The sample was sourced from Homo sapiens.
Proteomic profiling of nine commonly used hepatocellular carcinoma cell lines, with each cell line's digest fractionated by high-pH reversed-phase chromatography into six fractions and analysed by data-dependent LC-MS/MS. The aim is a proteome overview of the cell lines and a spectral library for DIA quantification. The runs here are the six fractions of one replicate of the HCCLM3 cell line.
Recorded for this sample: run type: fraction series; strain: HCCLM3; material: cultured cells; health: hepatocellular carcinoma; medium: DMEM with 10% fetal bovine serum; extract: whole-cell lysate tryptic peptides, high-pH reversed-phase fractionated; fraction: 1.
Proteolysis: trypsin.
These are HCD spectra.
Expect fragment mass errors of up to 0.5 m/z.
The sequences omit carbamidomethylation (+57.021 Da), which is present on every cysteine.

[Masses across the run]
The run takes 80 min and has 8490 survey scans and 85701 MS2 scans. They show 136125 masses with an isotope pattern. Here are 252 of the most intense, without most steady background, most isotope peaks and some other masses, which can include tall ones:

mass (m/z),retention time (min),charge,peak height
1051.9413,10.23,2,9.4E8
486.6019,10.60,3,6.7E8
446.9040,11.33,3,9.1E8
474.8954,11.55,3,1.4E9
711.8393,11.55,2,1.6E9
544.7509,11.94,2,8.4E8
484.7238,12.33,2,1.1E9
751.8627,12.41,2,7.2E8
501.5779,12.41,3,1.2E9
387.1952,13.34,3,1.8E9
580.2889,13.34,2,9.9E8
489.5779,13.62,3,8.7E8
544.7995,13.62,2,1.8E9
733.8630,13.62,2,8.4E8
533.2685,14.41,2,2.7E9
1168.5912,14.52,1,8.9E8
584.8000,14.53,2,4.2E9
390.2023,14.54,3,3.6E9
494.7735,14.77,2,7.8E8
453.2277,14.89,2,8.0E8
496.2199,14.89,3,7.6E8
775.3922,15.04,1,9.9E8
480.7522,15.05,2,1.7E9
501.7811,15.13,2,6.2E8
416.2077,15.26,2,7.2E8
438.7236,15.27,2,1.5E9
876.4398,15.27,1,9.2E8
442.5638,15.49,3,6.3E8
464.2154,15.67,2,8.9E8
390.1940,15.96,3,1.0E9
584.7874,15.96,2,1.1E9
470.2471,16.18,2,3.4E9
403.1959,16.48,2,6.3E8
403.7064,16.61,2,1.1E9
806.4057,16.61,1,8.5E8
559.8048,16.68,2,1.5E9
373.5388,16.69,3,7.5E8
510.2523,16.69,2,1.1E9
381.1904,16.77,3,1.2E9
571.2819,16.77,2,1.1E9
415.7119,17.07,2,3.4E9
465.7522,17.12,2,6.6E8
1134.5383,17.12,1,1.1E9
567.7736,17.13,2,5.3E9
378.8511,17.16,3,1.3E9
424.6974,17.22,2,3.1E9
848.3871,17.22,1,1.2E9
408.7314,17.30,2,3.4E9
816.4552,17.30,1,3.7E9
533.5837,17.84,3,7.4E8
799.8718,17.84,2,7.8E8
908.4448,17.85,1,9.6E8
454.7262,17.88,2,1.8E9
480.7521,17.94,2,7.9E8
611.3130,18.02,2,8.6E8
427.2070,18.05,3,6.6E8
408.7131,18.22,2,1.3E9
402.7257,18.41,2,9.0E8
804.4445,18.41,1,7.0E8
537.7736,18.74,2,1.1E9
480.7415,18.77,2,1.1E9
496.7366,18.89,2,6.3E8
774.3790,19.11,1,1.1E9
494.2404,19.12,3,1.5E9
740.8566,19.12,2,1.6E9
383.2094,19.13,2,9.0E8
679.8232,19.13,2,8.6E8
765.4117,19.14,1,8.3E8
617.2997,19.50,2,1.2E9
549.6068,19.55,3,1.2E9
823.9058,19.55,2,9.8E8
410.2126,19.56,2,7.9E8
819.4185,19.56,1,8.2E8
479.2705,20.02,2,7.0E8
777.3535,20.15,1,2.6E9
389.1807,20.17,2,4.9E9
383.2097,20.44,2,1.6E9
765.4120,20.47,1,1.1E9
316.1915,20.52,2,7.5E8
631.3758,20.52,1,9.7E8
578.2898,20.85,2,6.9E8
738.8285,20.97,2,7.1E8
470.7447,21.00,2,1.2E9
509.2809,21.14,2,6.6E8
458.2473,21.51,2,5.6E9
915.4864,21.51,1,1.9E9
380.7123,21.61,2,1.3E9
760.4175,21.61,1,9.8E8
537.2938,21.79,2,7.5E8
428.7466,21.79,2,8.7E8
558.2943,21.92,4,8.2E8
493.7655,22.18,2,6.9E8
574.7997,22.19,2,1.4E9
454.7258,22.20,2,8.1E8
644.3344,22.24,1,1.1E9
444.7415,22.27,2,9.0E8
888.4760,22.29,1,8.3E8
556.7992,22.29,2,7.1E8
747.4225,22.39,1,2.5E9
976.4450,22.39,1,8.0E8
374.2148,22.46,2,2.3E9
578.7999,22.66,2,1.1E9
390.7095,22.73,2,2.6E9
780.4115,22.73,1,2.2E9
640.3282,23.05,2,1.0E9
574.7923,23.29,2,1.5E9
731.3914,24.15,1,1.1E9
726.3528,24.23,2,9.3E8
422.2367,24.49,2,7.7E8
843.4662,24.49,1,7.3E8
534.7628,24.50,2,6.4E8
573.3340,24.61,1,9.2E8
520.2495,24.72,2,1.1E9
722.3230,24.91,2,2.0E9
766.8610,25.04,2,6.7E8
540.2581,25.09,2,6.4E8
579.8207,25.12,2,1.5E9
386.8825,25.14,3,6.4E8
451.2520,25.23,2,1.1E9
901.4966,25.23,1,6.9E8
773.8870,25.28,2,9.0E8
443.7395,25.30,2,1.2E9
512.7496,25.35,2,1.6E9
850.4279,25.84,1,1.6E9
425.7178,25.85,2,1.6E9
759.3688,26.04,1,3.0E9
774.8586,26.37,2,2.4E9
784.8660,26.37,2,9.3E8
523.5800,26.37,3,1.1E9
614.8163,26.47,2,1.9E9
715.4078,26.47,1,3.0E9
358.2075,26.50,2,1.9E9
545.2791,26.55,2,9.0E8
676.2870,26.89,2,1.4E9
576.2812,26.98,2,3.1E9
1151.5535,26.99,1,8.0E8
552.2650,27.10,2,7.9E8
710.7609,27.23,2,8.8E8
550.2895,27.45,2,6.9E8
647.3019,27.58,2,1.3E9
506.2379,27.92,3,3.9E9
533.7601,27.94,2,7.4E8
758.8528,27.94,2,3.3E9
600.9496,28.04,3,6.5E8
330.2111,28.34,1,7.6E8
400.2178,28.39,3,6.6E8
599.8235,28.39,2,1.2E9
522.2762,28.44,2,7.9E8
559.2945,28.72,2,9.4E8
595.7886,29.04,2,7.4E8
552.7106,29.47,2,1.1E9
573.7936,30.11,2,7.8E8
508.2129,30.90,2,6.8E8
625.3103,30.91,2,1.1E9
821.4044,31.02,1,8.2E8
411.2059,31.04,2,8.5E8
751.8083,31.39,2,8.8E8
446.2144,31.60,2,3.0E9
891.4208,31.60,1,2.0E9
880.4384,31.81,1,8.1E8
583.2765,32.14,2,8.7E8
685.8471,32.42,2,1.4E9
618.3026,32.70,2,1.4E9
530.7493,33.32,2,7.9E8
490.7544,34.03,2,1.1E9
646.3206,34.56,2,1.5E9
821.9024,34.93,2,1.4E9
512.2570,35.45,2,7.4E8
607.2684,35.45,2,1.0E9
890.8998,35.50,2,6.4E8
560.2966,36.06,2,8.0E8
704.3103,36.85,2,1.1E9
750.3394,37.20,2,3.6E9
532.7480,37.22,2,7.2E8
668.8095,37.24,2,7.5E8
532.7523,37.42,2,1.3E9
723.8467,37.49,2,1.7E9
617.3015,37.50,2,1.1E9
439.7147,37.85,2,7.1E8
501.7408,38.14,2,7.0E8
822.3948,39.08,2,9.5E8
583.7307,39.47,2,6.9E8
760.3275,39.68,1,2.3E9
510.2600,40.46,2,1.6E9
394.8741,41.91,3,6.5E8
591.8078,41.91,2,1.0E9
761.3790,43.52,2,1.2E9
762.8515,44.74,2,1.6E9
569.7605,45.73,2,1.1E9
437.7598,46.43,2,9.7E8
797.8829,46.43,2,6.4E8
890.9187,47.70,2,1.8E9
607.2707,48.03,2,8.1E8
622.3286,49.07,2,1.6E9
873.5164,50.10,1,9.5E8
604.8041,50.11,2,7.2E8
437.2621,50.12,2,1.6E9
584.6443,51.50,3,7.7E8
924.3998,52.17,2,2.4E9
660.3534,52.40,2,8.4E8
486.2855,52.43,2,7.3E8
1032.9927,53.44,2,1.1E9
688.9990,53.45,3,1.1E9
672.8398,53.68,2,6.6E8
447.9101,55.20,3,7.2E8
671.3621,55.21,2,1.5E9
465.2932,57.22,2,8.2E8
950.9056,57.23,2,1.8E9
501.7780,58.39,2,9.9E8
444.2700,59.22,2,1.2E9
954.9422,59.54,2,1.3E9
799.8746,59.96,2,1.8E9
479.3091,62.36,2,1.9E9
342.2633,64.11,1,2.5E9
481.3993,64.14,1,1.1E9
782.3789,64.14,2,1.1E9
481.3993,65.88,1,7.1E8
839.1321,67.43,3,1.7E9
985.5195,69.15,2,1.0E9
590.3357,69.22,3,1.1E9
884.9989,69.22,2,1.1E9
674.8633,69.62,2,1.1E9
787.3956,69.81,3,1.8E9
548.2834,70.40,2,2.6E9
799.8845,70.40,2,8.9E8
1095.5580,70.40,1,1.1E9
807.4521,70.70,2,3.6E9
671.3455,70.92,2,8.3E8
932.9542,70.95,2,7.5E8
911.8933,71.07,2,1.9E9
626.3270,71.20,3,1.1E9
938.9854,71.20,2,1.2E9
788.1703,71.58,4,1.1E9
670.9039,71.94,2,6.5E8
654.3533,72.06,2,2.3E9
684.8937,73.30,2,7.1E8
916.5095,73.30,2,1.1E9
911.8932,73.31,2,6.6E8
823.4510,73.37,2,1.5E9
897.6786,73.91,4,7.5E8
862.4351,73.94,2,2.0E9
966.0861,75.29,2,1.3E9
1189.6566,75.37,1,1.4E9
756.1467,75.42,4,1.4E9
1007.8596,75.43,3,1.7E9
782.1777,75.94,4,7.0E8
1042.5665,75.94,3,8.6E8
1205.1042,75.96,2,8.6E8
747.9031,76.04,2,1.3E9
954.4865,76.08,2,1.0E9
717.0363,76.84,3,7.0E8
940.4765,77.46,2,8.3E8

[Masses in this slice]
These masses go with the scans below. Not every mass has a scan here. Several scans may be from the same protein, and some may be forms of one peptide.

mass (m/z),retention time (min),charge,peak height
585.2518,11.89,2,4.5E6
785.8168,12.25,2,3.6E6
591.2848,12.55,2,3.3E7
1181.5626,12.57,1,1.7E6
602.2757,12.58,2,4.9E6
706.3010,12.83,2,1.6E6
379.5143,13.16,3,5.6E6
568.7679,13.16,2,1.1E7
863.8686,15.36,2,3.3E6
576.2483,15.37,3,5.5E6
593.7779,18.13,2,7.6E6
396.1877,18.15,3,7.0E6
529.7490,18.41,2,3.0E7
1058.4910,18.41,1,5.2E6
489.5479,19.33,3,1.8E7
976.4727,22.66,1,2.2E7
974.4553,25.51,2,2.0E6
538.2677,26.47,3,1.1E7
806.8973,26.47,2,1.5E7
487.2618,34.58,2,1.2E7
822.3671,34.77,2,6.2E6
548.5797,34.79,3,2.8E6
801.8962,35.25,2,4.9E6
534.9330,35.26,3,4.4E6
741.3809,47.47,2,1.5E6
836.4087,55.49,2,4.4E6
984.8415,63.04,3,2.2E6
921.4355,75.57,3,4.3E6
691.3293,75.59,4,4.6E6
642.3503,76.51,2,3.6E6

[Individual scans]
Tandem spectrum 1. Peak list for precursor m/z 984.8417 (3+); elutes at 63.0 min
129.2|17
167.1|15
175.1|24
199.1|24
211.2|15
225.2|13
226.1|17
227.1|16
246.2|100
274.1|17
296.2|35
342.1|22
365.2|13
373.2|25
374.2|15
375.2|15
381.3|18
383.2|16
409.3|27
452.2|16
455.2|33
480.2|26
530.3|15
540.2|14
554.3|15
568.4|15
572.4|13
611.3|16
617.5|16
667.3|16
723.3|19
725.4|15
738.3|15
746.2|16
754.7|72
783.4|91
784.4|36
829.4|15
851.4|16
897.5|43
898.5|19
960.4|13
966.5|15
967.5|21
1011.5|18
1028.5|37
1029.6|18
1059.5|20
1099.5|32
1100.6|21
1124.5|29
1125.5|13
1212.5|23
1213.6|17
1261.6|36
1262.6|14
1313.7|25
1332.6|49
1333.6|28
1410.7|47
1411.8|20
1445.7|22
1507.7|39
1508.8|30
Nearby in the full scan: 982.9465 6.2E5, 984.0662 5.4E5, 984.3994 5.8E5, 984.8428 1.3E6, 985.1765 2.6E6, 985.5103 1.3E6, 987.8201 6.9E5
Annotation:
175.1 y1 +R
783.4 y7
897.5 y8 +N
1028.5 y9 +M
1099.5 y10 +A
1212.5 y11 +L
1313.7 y12 +T
1410.7 y13 +P
1507.7 y14 +P
754.7 y14++
274.1 b2 +CI
375.2 b3 +T
746.2 b6 +ELE
1124.5 b9 +QHL
1261.6 b10 +H
1332.6 b11 +A
667.3 b11++
1445.7 b12 +I
723.3 b12++
342.1 y3-NH3
540.2 y5-H2O
246.2 a2
1011.5 b8 or y9-NH3
784.4 y7 isotope
898.5 y8 isotope
1029.6 y9 isotope
1100.6 y10 isotope
1125.5 b9 isotope
1213.6 y11 isotope
1262.6 b10 isotope
1333.6 b11 isotope
1411.8 y13 isotope
1508.8 y14 isotope
Top hit: CITELEQHLHAIPPTLAMNPQAQALR (high)
From: CCR4-NOT transcription complex subunit 1 (CNOT1, A5YKK6)

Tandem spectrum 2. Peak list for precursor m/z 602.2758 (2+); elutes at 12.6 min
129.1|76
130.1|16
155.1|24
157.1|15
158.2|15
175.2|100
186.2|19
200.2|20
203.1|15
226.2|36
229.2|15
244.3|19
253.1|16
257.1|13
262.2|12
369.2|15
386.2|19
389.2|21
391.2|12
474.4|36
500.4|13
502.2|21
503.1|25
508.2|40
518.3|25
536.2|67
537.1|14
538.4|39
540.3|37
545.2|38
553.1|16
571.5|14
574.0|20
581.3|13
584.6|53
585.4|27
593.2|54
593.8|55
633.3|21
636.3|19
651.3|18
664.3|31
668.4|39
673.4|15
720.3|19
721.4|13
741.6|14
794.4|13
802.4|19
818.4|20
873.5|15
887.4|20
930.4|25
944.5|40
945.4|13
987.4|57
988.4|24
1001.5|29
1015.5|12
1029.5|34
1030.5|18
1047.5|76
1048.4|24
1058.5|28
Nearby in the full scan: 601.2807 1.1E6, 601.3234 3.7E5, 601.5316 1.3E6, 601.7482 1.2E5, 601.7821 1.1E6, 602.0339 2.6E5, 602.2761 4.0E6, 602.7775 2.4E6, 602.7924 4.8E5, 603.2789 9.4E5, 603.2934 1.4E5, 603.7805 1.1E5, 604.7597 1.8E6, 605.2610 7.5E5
Annotation:
175.2 y1 +R
386.2 y4 +PGG
540.3 y6 +PG
668.4 y7 +Q
474.4 y10++ +GAE[+21.9819]
538.4 y12++ +AG
574.0 y13++ +A
129.1 b2 +GA
200.2 b3 +A
257.1 b4 +G
536.2 b7 +GAE[+21.9819]
664.3 b8 +Q
818.4 b10 +PG
1029.5 b13 +PGG
157.1 y1-H2O
369.2 y4-NH3
651.3 y7-NH3
802.4 y8-NH3
930.4 y10-NH3
1058.5 y12-NH3
518.3 b7-H2O
229.2 a4
636.3 a8
887.4 a11
593.2 precursor-H2O++
537.1 b7 isotope
1030.5 b13 isotope
Top hit: GAAGGAEQPGPGGR with a sodium ion in place of a proton (+21.982 Da); the site is not settled (fairly high)
From: Ethanolamine-phosphate cytidylyltransferase (PCYT2, Q99447)

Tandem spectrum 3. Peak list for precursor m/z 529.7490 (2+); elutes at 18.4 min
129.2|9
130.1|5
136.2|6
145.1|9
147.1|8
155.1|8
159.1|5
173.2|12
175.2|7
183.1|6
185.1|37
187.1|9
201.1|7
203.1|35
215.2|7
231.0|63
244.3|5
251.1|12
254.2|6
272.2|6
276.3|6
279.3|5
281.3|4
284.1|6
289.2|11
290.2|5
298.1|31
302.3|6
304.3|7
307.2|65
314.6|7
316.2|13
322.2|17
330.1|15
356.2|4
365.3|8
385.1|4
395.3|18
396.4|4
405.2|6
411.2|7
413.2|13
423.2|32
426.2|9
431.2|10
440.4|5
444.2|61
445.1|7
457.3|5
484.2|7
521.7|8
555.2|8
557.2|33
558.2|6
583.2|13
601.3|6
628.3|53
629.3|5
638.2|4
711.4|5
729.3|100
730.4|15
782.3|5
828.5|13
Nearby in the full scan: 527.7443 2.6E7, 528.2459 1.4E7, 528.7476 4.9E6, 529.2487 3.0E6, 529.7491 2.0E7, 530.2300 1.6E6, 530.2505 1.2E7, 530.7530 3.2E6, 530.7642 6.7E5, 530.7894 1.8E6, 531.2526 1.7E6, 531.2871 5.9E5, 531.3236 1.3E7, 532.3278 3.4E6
Annotation:
147.1 y1 +K
307.2 y2 +C
444.2 y3 +H
557.2 y4 +L
628.3 y5 +A
314.6 y5++
729.3 y6 +T
365.3 y6++
828.5 y7 +V
231.0 b2 +DD
330.1 b3 +V
431.2 b4 +T
289.2 y2-H2O
426.2 y3-H2O
711.4 y6-H2O
413.2 b4-H2O
484.2 b5-H2O
203.1 a2
445.1 y3 isotope
558.2 y4 isotope
629.3 y5 isotope
730.4 y6 isotope
Top hit: DDVTALHCK (high)
From: Signal recognition particle subunit SRP72 (SRP72, O76094)

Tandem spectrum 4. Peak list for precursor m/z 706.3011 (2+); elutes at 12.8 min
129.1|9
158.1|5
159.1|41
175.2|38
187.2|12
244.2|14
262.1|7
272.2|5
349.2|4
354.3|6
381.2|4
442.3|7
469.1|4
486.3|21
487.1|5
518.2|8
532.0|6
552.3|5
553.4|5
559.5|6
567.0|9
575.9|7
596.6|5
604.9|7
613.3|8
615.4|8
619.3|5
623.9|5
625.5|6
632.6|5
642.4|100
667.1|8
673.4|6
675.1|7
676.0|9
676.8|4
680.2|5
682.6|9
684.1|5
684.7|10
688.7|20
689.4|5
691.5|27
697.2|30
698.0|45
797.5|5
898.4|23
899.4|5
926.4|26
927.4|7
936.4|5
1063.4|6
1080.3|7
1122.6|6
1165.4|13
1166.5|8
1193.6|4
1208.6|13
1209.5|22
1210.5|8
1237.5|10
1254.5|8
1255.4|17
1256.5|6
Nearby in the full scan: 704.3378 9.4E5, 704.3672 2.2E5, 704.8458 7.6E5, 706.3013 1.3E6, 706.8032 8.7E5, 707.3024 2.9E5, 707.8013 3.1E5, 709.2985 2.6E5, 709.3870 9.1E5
Annotation: no assignments
Top hit: no peptide assigned

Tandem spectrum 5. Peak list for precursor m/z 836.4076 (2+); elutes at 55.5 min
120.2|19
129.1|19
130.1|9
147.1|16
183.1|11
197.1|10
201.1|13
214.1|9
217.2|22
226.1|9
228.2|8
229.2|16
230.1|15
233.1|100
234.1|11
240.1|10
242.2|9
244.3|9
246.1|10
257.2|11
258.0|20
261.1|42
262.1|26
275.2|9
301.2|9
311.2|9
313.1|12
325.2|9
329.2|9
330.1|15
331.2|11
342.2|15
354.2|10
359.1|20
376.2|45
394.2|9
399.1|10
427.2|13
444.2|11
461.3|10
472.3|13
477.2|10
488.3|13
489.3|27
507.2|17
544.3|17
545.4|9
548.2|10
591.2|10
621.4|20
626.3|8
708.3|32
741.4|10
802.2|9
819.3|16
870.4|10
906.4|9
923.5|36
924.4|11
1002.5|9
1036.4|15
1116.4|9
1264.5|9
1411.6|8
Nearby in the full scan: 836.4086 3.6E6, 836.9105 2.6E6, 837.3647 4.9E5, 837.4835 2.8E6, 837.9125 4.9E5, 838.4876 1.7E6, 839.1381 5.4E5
Annotation:
147.1 y1 +K
275.2 y2 +Q
376.2 y3 +T
507.2 y4 +M
621.4 y5 +N
708.3 y6 +S
923.5 y8 +SQ
1036.4 y9 +L
1264.5 y11 +NN
1411.6 y12 +F
261.1 b2 +FI
129.1 y1-H2O
257.2 y2-H2O
359.1 y3-NH3
233.1 a2
819.3 y7-NH3 or b7-NH3
924.4 y8 isotope
Top hit: FIFNNLSQSNMTQK (high)
From: CCR4-NOT transcription complex subunit 1 (CNOT1, A5YKK6)

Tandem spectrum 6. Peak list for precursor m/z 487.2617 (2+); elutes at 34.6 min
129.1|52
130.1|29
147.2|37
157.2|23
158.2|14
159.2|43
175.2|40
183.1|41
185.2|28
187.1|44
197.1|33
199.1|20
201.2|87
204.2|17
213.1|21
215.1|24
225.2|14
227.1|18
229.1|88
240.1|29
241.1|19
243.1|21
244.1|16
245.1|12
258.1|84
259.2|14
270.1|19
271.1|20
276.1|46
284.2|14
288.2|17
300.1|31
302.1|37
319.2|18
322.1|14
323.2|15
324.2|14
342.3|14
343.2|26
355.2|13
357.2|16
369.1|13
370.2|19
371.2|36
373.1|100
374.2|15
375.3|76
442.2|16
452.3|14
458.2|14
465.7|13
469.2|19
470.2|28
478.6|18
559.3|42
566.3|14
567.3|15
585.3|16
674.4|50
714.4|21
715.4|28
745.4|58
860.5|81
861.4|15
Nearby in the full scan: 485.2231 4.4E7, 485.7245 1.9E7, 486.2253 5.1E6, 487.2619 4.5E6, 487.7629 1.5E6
Annotation:
147.2 y1 +K
276.1 y2 +E
375.3 y3 +V
559.3 y5 +AI
674.4 y6 +D
745.4 y7 +A
373.1 y7++
860.5 y8 +D
229.1 b2 +ID
300.1 b3 +A
129.1 y1-H2O
357.2 y3-H2O
201.2 a2
861.4 y8 isotope
Top hit: IDADAIVEK (high)
From: Early estrogen-induced gene 1 protein (EEIG1, Q5T9C2)

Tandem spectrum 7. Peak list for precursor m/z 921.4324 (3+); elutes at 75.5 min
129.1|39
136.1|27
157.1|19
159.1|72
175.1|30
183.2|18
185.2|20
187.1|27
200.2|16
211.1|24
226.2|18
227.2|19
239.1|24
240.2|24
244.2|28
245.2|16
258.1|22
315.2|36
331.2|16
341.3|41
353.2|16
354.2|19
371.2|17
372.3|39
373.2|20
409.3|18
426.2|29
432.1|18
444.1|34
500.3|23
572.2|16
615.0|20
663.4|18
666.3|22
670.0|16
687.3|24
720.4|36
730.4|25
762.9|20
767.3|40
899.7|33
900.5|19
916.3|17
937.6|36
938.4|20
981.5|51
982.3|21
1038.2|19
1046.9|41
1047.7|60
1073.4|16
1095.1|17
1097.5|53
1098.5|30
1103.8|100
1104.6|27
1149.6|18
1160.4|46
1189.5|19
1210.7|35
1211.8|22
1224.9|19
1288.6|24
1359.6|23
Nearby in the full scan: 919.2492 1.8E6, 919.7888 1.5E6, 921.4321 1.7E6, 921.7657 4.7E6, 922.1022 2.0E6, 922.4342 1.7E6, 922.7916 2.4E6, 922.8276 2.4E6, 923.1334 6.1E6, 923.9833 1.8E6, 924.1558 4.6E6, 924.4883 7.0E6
Annotation:
315.2 y3 +PAK
372.3 y4 +G
500.3 y5 +K
730.4 y7 +DD
916.3 y8 +W
1189.5 y10 +CL
1288.6 y11 +V
1359.6 y12 +A
899.7 y16++
1160.4 y20++
1224.9 b20++
200.2 y2-H2O
354.2 y4-H2O
239.1 b2-H2O
240.2 b2-NH3
426.2 b3-NH3
572.2 b4-H2O
687.3 b5-H2O
1149.6 b9-H2O
129.1 y1-H2O or b2++
159.1 imm(W)
Top hit: QQWFDLFSDVHAVCLWDDKGPAK (high)
From: Cullin-5 (CUL5, Q93034)

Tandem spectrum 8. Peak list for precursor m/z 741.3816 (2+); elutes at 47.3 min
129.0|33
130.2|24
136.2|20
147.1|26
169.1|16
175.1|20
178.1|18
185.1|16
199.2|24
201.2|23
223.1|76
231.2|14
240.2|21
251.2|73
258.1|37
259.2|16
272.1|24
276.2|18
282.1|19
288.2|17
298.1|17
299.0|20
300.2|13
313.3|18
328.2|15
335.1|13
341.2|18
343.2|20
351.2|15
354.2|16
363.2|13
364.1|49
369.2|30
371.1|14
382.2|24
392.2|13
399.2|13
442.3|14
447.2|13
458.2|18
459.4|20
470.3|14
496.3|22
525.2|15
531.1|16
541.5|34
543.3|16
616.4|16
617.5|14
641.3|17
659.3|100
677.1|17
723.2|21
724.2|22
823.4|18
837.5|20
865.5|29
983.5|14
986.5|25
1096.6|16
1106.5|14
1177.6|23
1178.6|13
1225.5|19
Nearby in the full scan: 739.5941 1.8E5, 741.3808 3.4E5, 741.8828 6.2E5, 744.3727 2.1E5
Annotation:
147.1 y1 +K
392.2 y4 +TGS
659.3 y7 +PGL
986.5 y10 +PMV
251.2 b2 +HL
382.2 b3 +M
496.3 b4 +N
724.2 b6 +PM
823.4 b7 +V
129.0 y1-H2O
364.1 b3-H2O
223.1 a2
354.2 a3
Top hit: HLMNPMVPGLTGSK (high)
From: Tyrosine--tRNA ligase, cytoplasmic (YARS1, P54577)

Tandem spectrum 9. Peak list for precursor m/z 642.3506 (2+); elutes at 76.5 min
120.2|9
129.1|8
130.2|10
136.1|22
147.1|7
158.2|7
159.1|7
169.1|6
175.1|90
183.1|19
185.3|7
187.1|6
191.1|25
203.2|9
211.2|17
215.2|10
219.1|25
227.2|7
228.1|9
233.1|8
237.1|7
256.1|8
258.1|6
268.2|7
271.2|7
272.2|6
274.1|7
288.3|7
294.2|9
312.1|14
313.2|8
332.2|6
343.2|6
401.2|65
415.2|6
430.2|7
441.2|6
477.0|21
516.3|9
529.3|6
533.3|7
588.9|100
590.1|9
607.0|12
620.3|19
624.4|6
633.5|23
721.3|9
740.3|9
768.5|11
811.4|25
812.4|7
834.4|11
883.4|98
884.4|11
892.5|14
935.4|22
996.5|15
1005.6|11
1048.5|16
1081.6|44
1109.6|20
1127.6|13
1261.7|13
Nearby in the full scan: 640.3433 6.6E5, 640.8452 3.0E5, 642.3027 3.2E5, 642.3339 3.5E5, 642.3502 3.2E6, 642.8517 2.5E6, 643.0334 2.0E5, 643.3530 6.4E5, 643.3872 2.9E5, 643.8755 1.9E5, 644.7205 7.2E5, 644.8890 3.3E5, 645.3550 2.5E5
Annotation:
175.1 y1 +R
288.3 y2 +L
401.2 y3 +I
516.3 y4 +D
477.0 y8++
533.3 y9++ +L
607.0 y10++ +F
219.1 b2 +AF
332.2 b3 +L
768.5 b7
883.4 b8 +D
996.5 b9 +I
1109.6 b10 +L
158.2 y1-NH3
271.2 y2-NH3
721.3 y6-NH3
834.4 y7-NH3
935.4 y8-NH3
1048.5 y9-NH3
415.2 b4-H2O
529.3 b5-NH3
191.1 a2
1081.6 a10
633.5 precursor-H2O++
120.2 imm(F)
884.4 b8 isotope
Top hit: AFLTLAEDILR with a sodium ion in place of a proton (+21.982 Da); the site is not settled (fairly high)
From: Ras-related protein Rab-10 (RAB10, P61026)

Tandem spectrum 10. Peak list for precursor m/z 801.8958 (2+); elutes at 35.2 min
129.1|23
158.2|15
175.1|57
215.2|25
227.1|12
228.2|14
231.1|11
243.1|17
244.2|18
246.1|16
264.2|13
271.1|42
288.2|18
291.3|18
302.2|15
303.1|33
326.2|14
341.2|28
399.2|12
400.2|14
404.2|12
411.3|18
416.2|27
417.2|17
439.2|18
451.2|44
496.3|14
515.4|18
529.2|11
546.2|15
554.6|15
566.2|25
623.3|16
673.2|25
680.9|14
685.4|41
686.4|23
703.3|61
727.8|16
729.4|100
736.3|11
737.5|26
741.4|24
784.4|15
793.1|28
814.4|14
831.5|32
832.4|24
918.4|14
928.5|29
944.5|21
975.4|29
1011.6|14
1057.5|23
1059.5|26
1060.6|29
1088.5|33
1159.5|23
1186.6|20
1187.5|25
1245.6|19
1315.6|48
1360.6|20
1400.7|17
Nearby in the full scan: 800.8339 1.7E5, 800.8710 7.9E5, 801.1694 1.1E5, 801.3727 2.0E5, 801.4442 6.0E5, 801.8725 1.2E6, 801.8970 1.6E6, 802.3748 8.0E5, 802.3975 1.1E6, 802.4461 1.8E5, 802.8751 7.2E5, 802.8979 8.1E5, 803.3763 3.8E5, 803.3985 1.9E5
Annotation:
175.1 y1 +R
416.2 y3 +QL
515.4 y4 +V
685.4 y6 +GI
814.4 y7 +E
928.5 y8 +N
1057.5 y9 +E
1186.6 y10 +E
736.3 y12++ +RE
546.2 b4
918.4 b7 +ENE
975.4 b8 +G
1088.5 b9 +I
1187.5 b10 +V
271.1 b2-NH3
399.2 b3-H2O
400.2 b3-NH3
529.2 b4-NH3
1159.5 a10
1400.7 a12
288.2 b2 or y2
1315.6 y11 or b11
793.1 precursor-H2O++
686.4 y6 isotope
Top hit: MREEENEGIVQLR (high)
From: Cullin-5 (CUL5, Q93034)

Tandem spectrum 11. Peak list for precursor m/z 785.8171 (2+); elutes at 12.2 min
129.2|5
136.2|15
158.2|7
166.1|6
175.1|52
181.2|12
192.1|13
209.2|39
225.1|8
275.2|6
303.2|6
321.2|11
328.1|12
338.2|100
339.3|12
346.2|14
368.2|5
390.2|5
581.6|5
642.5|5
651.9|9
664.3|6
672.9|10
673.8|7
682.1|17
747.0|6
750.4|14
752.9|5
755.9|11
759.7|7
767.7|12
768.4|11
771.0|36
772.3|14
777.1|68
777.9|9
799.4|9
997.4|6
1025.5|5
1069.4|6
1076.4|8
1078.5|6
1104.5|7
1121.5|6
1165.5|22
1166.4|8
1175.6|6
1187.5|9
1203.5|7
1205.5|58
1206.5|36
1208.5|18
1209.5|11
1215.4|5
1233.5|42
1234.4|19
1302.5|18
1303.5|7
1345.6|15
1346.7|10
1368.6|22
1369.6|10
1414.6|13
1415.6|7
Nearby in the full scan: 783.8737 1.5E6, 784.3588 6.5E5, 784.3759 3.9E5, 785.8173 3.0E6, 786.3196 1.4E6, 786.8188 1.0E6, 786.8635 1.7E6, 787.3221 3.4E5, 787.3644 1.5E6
Annotation:
175.1 y1 +R
338.2 y2 +Y
772.3 y6
682.1 y11++
750.4 y12++ +H
209.2 b2 +AH
346.2 b3 +H
799.4 b7
1104.5 b10 +MSS
1233.5 b11 +E
158.2 y1-NH3
321.2 y2-NH3
1121.5 y9-NH3
1208.5 y10-NH3
1345.6 y11-NH3
672.9 y11-H2O++
192.1 b2-NH3
328.1 b3-H2O
1215.4 b11-H2O
181.2 a2
1076.4 a10
1205.5 a11
1368.6 a12
777.1 precursor-H2O++
136.2 imm(Y)
1209.5 y10-NH3 isotope
1234.4 b11 isotope
1346.7 y11-NH3 isotope
Top hit: AHHSSQEMSSEYR + a sodium ion in place of a proton (+21.982 Da) (site open) (fairly high)
From: Ethanolamine-phosphate cytidylyltransferase (PCYT2, Q99447)

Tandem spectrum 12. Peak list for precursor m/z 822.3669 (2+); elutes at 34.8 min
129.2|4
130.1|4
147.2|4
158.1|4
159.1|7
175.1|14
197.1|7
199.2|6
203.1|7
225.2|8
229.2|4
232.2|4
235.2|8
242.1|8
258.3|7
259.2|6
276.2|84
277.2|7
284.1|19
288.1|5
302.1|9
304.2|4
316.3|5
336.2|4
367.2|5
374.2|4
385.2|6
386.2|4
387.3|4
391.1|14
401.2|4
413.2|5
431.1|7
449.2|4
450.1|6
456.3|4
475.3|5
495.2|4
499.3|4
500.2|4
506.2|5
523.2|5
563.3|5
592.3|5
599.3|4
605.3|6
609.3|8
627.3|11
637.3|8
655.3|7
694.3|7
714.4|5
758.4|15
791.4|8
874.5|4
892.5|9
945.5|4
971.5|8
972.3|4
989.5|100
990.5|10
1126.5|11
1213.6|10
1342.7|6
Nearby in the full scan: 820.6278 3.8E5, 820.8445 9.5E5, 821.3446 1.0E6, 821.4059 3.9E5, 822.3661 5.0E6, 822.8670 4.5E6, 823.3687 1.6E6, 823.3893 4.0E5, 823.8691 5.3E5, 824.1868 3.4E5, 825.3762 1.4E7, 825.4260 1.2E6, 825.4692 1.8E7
Annotation:
276.2 y2 +TR
391.1 y3 +D
506.2 y4 +D
605.3 y5 +V
791.4 y6 +W
892.5 y7 +T
989.5 y8 +P
495.2 y8++
1126.5 y9 +H
1213.6 y10 +S
1342.7 y11 +E
203.1 b2 +DS
302.1 b3 +V
431.1 b4 +E
655.3 b6 +SH
158.1 y1-NH3
258.3 y2-H2O
374.2 y3-NH3
874.5 y7-H2O
971.5 y8-H2O
284.1 b3-H2O
413.2 b4-H2O
500.2 b5-H2O
637.3 b6-H2O
627.3 a6
175.1 y1 or a2
159.1 imm(W)
972.3 y8-H2O isotope
990.5 y8 isotope
Top hit: DSVESHPTWVDDTR (high)
From: Early estrogen-induced gene 1 protein (EEIG1, Q5T9C2)

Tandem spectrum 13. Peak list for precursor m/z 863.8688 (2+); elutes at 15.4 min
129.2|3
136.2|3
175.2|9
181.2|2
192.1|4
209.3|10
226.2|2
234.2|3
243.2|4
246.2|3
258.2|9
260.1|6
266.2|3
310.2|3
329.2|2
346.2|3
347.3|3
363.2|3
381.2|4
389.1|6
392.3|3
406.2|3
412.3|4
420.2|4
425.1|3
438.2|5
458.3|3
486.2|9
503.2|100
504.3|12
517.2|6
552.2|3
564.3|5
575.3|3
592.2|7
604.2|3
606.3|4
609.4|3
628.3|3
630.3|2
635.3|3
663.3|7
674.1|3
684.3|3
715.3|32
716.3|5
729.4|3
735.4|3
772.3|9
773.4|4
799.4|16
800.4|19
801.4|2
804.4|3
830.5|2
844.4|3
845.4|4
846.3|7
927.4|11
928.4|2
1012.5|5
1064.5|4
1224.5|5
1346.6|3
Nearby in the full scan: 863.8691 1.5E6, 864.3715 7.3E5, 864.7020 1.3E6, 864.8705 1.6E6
Annotation:
175.2 y1 +R
246.2 y2 +A
406.2 y3 +C
503.2 y4 +P
715.3 y6 +PD
830.5 y7 +D
927.4 y8 +P
1064.5 y9 +H
1346.6 y12 +GPQ
209.3 b2 +AH
266.2 b3 +G
381.2 b4 +D
438.2 b5 +G
663.3 b7 +PQ
800.4 b8 +H
1012.5 b10 +PD
1224.5 b12 +PD
389.1 y3-NH3
486.2 y4-NH3
363.2 b4-H2O
420.2 b5-H2O
517.2 b6-H2O
181.2 a2
635.3 a7
772.3 a8
504.3 y4 isotope
716.3 y6 isotope
801.4 b8 isotope
928.4 y8 isotope
Top hit: AHGDGPQHPDPDPCAR (high)
From: Protein Aster-A (GRAMD1A, Q96CP6)

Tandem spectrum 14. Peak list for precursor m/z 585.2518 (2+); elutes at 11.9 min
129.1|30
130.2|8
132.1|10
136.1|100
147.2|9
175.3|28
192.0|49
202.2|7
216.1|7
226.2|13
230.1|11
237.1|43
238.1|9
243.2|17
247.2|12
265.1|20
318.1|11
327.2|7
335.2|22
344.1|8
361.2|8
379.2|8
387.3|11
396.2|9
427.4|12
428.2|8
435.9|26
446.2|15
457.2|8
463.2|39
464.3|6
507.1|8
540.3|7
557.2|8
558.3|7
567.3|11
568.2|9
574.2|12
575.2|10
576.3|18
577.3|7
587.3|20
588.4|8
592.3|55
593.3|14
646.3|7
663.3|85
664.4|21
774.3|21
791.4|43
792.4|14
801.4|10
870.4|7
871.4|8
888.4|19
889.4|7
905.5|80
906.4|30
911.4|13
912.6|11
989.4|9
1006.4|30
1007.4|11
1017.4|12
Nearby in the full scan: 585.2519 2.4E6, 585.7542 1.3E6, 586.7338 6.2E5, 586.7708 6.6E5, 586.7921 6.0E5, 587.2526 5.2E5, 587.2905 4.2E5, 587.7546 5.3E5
Annotation:
175.3 y1 +R
335.2 y2 +C
463.2 y3 +Q
592.3 y4 +E
663.3 y5 +A
791.4 y6 +Q
396.2 y6++
905.5 y7 +N
1006.4 y8 +T
265.1 b2 +YT
379.2 b3 +N
507.1 b4 +Q
318.1 y2-NH3
446.2 y3-NH3
574.2 y4-H2O
646.3 y5-NH3
774.3 y6-NH3
888.4 y7-NH3
989.4 y8-NH3
247.2 b2-H2O
361.2 b3-H2O
237.1 a2
576.3 precursor-H2O++
464.3 y3 isotope
593.3 y4 isotope
664.4 y5 isotope
792.4 y6 isotope
889.4 y7-NH3 isotope
906.4 y7 isotope
1007.4 y8 isotope
Top hit: YTNQAEQCR (high)
From: Signal recognition particle subunit SRP72 (SRP72, O76094)

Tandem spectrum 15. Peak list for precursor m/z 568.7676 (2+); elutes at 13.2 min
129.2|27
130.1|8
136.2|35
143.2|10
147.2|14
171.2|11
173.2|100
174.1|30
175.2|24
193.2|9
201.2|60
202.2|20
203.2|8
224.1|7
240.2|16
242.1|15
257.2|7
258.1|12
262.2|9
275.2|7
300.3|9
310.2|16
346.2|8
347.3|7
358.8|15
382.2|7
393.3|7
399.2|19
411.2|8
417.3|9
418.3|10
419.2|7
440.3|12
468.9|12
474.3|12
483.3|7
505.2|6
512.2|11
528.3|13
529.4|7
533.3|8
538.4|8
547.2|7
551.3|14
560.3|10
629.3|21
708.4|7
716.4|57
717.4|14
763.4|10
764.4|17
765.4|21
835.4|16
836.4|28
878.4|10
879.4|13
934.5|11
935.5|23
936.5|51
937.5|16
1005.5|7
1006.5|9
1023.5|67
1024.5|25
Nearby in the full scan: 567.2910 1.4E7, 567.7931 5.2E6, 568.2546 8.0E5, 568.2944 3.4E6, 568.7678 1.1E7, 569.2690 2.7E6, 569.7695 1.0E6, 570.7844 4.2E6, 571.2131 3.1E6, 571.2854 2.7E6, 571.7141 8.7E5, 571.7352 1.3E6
Annotation:
175.2 y1 +R
262.2 y2 +S
399.2 y3 +H
528.3 y4 +E
629.3 y5 +T
716.4 y6 +S
358.8 y6++
879.4 y7 +Y
440.3 y7++
936.5 y8 +G
468.9 y8++
1023.5 y9 +S
512.2 y9++
201.2 b2 +IS
258.1 b3 +G
382.2 y3-NH3
1005.5 y9-H2O
240.2 b3-H2O
173.2 a2
393.3 a4
934.5 a9
136.2 imm(Y)
717.4 y6 isotope
937.5 y8 isotope
1024.5 y9 isotope
Top hit: ISGYSTEHSR (high)
From: Early estrogen-induced gene 1 protein (EEIG1, Q5T9C2)

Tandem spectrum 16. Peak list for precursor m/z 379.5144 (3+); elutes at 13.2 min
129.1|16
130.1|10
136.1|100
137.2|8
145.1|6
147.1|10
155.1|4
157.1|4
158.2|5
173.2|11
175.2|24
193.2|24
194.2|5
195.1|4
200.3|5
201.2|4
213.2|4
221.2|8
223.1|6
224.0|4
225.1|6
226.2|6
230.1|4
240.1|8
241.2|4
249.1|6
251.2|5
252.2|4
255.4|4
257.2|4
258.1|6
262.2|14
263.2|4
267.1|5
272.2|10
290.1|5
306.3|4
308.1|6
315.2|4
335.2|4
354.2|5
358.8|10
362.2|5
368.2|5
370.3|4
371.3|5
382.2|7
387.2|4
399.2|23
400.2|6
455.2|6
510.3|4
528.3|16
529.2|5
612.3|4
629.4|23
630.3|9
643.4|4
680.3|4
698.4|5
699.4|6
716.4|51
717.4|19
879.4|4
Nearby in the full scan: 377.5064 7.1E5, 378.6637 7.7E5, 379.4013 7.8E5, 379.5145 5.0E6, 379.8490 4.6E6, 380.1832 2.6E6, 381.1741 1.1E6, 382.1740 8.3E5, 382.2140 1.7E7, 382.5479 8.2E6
Same neutral mass as scan 15, at another charge and at about the same time. Shared peaks include scan 15's y1, y2, y3, y4, y5, y6, y6++ and y7.
Annotation:
175.2 y1 +R
262.2 y2 +S
399.2 y3 +H
528.3 y4 +E
629.4 y5 +T
315.2 y5++
716.4 y6 +S
358.8 y6++
879.4 y7 +Y
258.1 b3 +ISG
157.1 y1-H2O
158.2 y1-NH3
382.2 y3-NH3
510.3 y4-H2O
240.1 b3-H2O
173.2 a2
230.1 a3
136.1 imm(Y)
400.2 y3 isotope
529.2 y4 isotope
630.3 y5 isotope
717.4 y6 isotope
Top hit: ISGYSTEHSR (high)
From: Early estrogen-induced gene 1 protein (EEIG1, Q5T9C2)

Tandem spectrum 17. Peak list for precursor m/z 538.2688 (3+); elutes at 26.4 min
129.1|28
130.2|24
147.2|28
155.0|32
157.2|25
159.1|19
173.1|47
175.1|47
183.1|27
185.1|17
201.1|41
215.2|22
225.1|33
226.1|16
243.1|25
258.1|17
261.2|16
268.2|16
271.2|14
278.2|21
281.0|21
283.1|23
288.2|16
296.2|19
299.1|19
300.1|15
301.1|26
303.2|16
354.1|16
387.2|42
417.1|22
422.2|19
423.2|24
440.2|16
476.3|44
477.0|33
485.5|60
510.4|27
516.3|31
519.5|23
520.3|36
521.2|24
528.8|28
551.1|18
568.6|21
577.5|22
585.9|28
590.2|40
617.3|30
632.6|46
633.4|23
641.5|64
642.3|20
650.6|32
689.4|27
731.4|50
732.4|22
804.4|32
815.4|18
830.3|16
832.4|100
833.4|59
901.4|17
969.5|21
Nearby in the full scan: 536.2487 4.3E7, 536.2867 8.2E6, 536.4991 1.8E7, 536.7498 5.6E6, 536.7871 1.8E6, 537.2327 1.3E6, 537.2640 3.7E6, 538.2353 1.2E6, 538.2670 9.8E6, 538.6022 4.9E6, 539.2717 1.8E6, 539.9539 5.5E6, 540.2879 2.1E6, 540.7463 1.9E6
Annotation:
175.1 y1 +R
288.2 y2 +L
387.2 y3 +V
516.3 y4 +E
617.3 y5 +T
731.4 y6 +N
832.4 y7 +T
969.5 y8 +H
485.5 y8++
528.8 y9++ +S
585.9 y10++ +N
650.6 y11++ +E
201.1 b2 +EA
271.2 y2-NH3
815.4 y7-NH3
296.2 b3-H2O
173.1 a2
732.4 y6 isotope
833.4 y7 isotope
Top hit: EALENSHTNTEVLR (high)
From: Charged multivesicular body protein 4c (CHMP4C, Q96CF2)

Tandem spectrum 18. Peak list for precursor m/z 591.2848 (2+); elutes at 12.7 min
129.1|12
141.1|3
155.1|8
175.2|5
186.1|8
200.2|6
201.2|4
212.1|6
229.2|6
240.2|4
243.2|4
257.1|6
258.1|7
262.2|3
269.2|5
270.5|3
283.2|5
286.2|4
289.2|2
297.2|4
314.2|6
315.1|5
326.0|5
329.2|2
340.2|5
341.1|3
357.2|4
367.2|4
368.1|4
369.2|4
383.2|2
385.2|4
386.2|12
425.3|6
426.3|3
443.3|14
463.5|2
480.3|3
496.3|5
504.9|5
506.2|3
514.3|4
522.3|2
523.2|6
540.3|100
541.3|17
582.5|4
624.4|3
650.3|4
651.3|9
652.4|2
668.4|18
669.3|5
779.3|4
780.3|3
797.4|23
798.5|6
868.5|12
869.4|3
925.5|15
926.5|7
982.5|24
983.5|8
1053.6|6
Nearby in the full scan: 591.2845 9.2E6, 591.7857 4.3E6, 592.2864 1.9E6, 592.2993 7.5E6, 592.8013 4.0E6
Relative to scan 2, the neutral mass is about 21.98 Da lighter. Recurring here: scan 2's b2, b3, b4, y1, y4, y6 and y7. Shifted by that mass: that scan's b7 to 514.3.
Annotation:
175.2 y1 +R
289.2 y3 +GG
386.2 y4 +P
443.3 y5 +G
540.3 y6 +P
668.4 y7 +Q
797.4 y8 +E
868.5 y9 +A
925.5 y10 +G
982.5 y11 +G
1053.6 y12 +A
129.1 b2 +GA
200.2 b3 +A
257.1 b4 +G
314.2 b5 +G
385.2 b6 +A
514.3 b7 +E
425.3 y5-H2O
522.3 y6-H2O
650.3 y7-H2O
651.3 y7-NH3
367.2 b6-H2O
496.3 b7-H2O
624.4 b8-H2O
229.2 a4
286.2 a5
357.2 a6
541.3 y6 isotope
652.4 y7-NH3 isotope
669.3 y7 isotope
798.5 y8 isotope
869.4 y9 isotope
926.5 y10 isotope
983.5 y11 isotope
Top hit: GAAGGAEQPGPGGR (high)
From: Ethanolamine-phosphate cytidylyltransferase (PCYT2, Q99447)

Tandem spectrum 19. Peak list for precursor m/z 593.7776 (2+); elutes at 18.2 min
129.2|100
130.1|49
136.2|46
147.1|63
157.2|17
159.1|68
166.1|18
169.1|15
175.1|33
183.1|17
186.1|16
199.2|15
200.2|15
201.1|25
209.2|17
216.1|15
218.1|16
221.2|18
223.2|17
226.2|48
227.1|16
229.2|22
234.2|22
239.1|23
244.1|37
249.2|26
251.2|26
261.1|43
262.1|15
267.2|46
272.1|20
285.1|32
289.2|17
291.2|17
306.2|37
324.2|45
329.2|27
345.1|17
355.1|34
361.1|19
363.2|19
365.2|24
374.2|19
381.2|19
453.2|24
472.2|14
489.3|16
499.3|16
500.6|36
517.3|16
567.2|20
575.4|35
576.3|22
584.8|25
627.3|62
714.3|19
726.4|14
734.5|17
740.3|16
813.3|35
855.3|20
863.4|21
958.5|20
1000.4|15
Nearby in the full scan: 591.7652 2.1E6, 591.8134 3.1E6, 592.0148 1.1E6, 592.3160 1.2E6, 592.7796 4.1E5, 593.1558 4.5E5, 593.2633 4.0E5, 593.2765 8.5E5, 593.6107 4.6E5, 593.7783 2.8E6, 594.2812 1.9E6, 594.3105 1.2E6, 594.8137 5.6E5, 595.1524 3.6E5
Annotation:
147.1 y1 +K
261.1 y2 +N
374.2 y3 +L
489.3 y4 +D
734.5 y6 +NM
863.4 y7 +E
1000.4 y8 +H
500.6 y8++
324.2 b3 +SVH
453.2 b4 +E
567.2 b5 +N
813.3 b7 +MD
129.2 y1-H2O
244.1 y2-NH3
169.1 b2-H2O
306.2 b3-H2O
159.1 a2
584.8 precursor-H2O++
Top hit: SVHENMDLNK (high)
From: Charged multivesicular body protein 4c (CHMP4C, Q96CF2)

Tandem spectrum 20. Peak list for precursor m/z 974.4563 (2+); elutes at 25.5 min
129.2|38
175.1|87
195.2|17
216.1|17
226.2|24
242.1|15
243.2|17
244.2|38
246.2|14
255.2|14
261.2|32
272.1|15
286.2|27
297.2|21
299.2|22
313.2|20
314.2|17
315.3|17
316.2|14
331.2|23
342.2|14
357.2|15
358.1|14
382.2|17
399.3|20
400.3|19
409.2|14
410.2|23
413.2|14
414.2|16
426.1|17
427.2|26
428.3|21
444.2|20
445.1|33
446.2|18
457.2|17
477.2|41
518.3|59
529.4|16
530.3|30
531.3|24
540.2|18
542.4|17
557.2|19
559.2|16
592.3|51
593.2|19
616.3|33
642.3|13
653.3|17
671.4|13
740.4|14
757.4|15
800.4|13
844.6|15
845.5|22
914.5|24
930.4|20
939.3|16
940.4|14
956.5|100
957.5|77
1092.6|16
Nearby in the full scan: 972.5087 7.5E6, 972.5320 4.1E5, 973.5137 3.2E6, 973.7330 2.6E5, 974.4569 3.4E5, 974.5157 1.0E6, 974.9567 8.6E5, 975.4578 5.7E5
Annotation:
261.2 y2 +NK
477.2 y4 +SE
592.3 y5 +N[+0.9840]
518.3 y9++
1092.6 y10 +G
216.1 b2 +SK
331.2 b3 +D
757.4 b7
129.2 y1-H2O
243.2 y2-H2O
244.2 y2-NH3
313.2 b3-H2O
410.2 b4-H2O
740.4 b7-NH3
593.2 y5 isotope
Top hit: SKDPNSQVGACIVN[+0.9840]SENK (high)
From: Deoxycytidylate deaminase (DCTD, P32321)

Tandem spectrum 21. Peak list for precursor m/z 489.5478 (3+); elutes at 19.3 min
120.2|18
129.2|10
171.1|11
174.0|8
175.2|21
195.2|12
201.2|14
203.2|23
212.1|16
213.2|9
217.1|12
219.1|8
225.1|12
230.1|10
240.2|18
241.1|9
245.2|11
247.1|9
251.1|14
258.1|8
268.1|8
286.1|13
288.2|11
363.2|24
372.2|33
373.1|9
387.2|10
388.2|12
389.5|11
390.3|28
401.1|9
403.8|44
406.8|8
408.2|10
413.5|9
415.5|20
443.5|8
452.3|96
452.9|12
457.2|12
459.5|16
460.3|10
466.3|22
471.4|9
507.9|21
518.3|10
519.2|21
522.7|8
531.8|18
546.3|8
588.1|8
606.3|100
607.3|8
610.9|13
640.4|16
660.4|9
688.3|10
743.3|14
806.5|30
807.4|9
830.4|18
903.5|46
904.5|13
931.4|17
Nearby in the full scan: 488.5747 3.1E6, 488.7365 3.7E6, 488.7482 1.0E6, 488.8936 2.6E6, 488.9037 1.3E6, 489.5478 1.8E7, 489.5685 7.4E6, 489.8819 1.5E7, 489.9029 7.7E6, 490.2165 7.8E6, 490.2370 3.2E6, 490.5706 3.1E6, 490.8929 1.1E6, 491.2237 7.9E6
Annotation:
175.2 y1 +R
390.3 y4 +AGS
519.2 y5 +E
606.3 y6 +S
743.3 y7 +H
372.2 y7++
830.4 y8 +S
931.4 y9 +T
531.8 y10++ +M
403.8 y11+++ +F
258.1 b2 +QE
522.7 y10-H2O++
388.2 b3-NH3
230.1 a2
120.2 imm(F)
607.3 y6 isotope
Top hit: QEFMTSHSEAGSR (high)
From: ADP-dependent glucokinase (ADPGK, Q9BRR6)

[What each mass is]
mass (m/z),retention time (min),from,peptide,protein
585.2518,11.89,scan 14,YTNQAEQCR,SRP72
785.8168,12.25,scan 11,"AHHSSQEMSSEYR, carrying a sodium ion in place of a proton (+21.982 Da) at an undetermined site",PCYT2
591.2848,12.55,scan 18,GAAGGAEQPGPGGR,PCYT2
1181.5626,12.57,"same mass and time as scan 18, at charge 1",GAAGGAEQPGPGGR,PCYT2
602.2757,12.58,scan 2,GAAGGAEQPGPGGR + a sodium ion in place of a proton (+21.982 Da) (site open),PCYT2
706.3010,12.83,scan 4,unlabelled,-
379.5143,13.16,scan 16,ISGYSTEHSR,EEIG1
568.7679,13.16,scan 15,ISGYSTEHSR,EEIG1
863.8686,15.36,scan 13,AHGDGPQHPDPDPCAR,GRAMD1A
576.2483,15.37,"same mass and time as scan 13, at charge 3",AHGDGPQHPDPDPCAR,GRAMD1A
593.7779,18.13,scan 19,SVHENMDLNK,CHMP4C
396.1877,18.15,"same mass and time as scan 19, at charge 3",SVHENMDLNK,CHMP4C
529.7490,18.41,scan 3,DDVTALHCK,SRP72
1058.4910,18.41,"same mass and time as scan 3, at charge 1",DDVTALHCK,SRP72
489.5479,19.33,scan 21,QEFMTSHSEAGSR,ADPGK
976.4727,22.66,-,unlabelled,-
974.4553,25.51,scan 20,SKDPNSQVGACIVN[+0.9840]SENK,DCTD
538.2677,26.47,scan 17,EALENSHTNTEVLR,CHMP4C
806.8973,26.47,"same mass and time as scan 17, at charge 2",EALENSHTNTEVLR,CHMP4C
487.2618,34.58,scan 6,IDADAIVEK,EEIG1
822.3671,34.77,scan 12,DSVESHPTWVDDTR,EEIG1
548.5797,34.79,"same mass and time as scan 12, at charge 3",DSVESHPTWVDDTR,EEIG1
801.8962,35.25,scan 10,MREEENEGIVQLR,CUL5
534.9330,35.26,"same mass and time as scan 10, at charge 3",MREEENEGIVQLR,CUL5
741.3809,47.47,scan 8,HLMNPMVPGLTGSK,YARS1
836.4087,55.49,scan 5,FIFNNLSQSNMTQK,CNOT1
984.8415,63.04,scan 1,CITELEQHLHAIPPTLAMNPQAQALR,CNOT1
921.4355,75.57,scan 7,QQWFDLFSDVHAVCLWDDKGPAK,CUL5
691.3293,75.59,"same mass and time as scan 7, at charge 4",QQWFDLFSDVHAVCLWDDKGPAK,CUL5
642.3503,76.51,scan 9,AFLTLAEDILR + a sodium ion in place of a proton (+21.982 Da) (site open),RAB10

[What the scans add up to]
- Scans 1 and 5: 2 peptides of CCR4-NOT transcription complex subunit 1 (CNOT1, A5YKK6). These scans cover residues 1101-1114 and 1615-1640 of its 2376 residues.
- Scans 2, 11 and 18: 2 peptides of Ethanolamine-phosphate cytidylyltransferase (PCYT2, Q99447). These scans cover residues 7-20 and 159-171 of its 389 residues.
- Scans 3 and 14: 2 peptides of Signal recognition particle subunit SRP72 (SRP72, O76094). These scans cover residues 43-51 and 316-324 of its 671 residues.
- Scans 6, 12, 15 and 16: 3 peptides of Early estrogen-induced gene 1 protein (EEIG1, Q5T9C2). These scans cover residues 239-248 and 310-332 of its 384 residues.
- Scans 7 and 10: 2 peptides of Cullin-5 (CUL5, Q93034). These scans cover residues 38-60 and 699-711 of its 780 residues.
- Scans 17 and 19: 2 peptides of Charged multivesicular body protein 4c (CHMP4C, Q96CF2). These scans cover residues 94-107 and 118-127 of its 233 residues.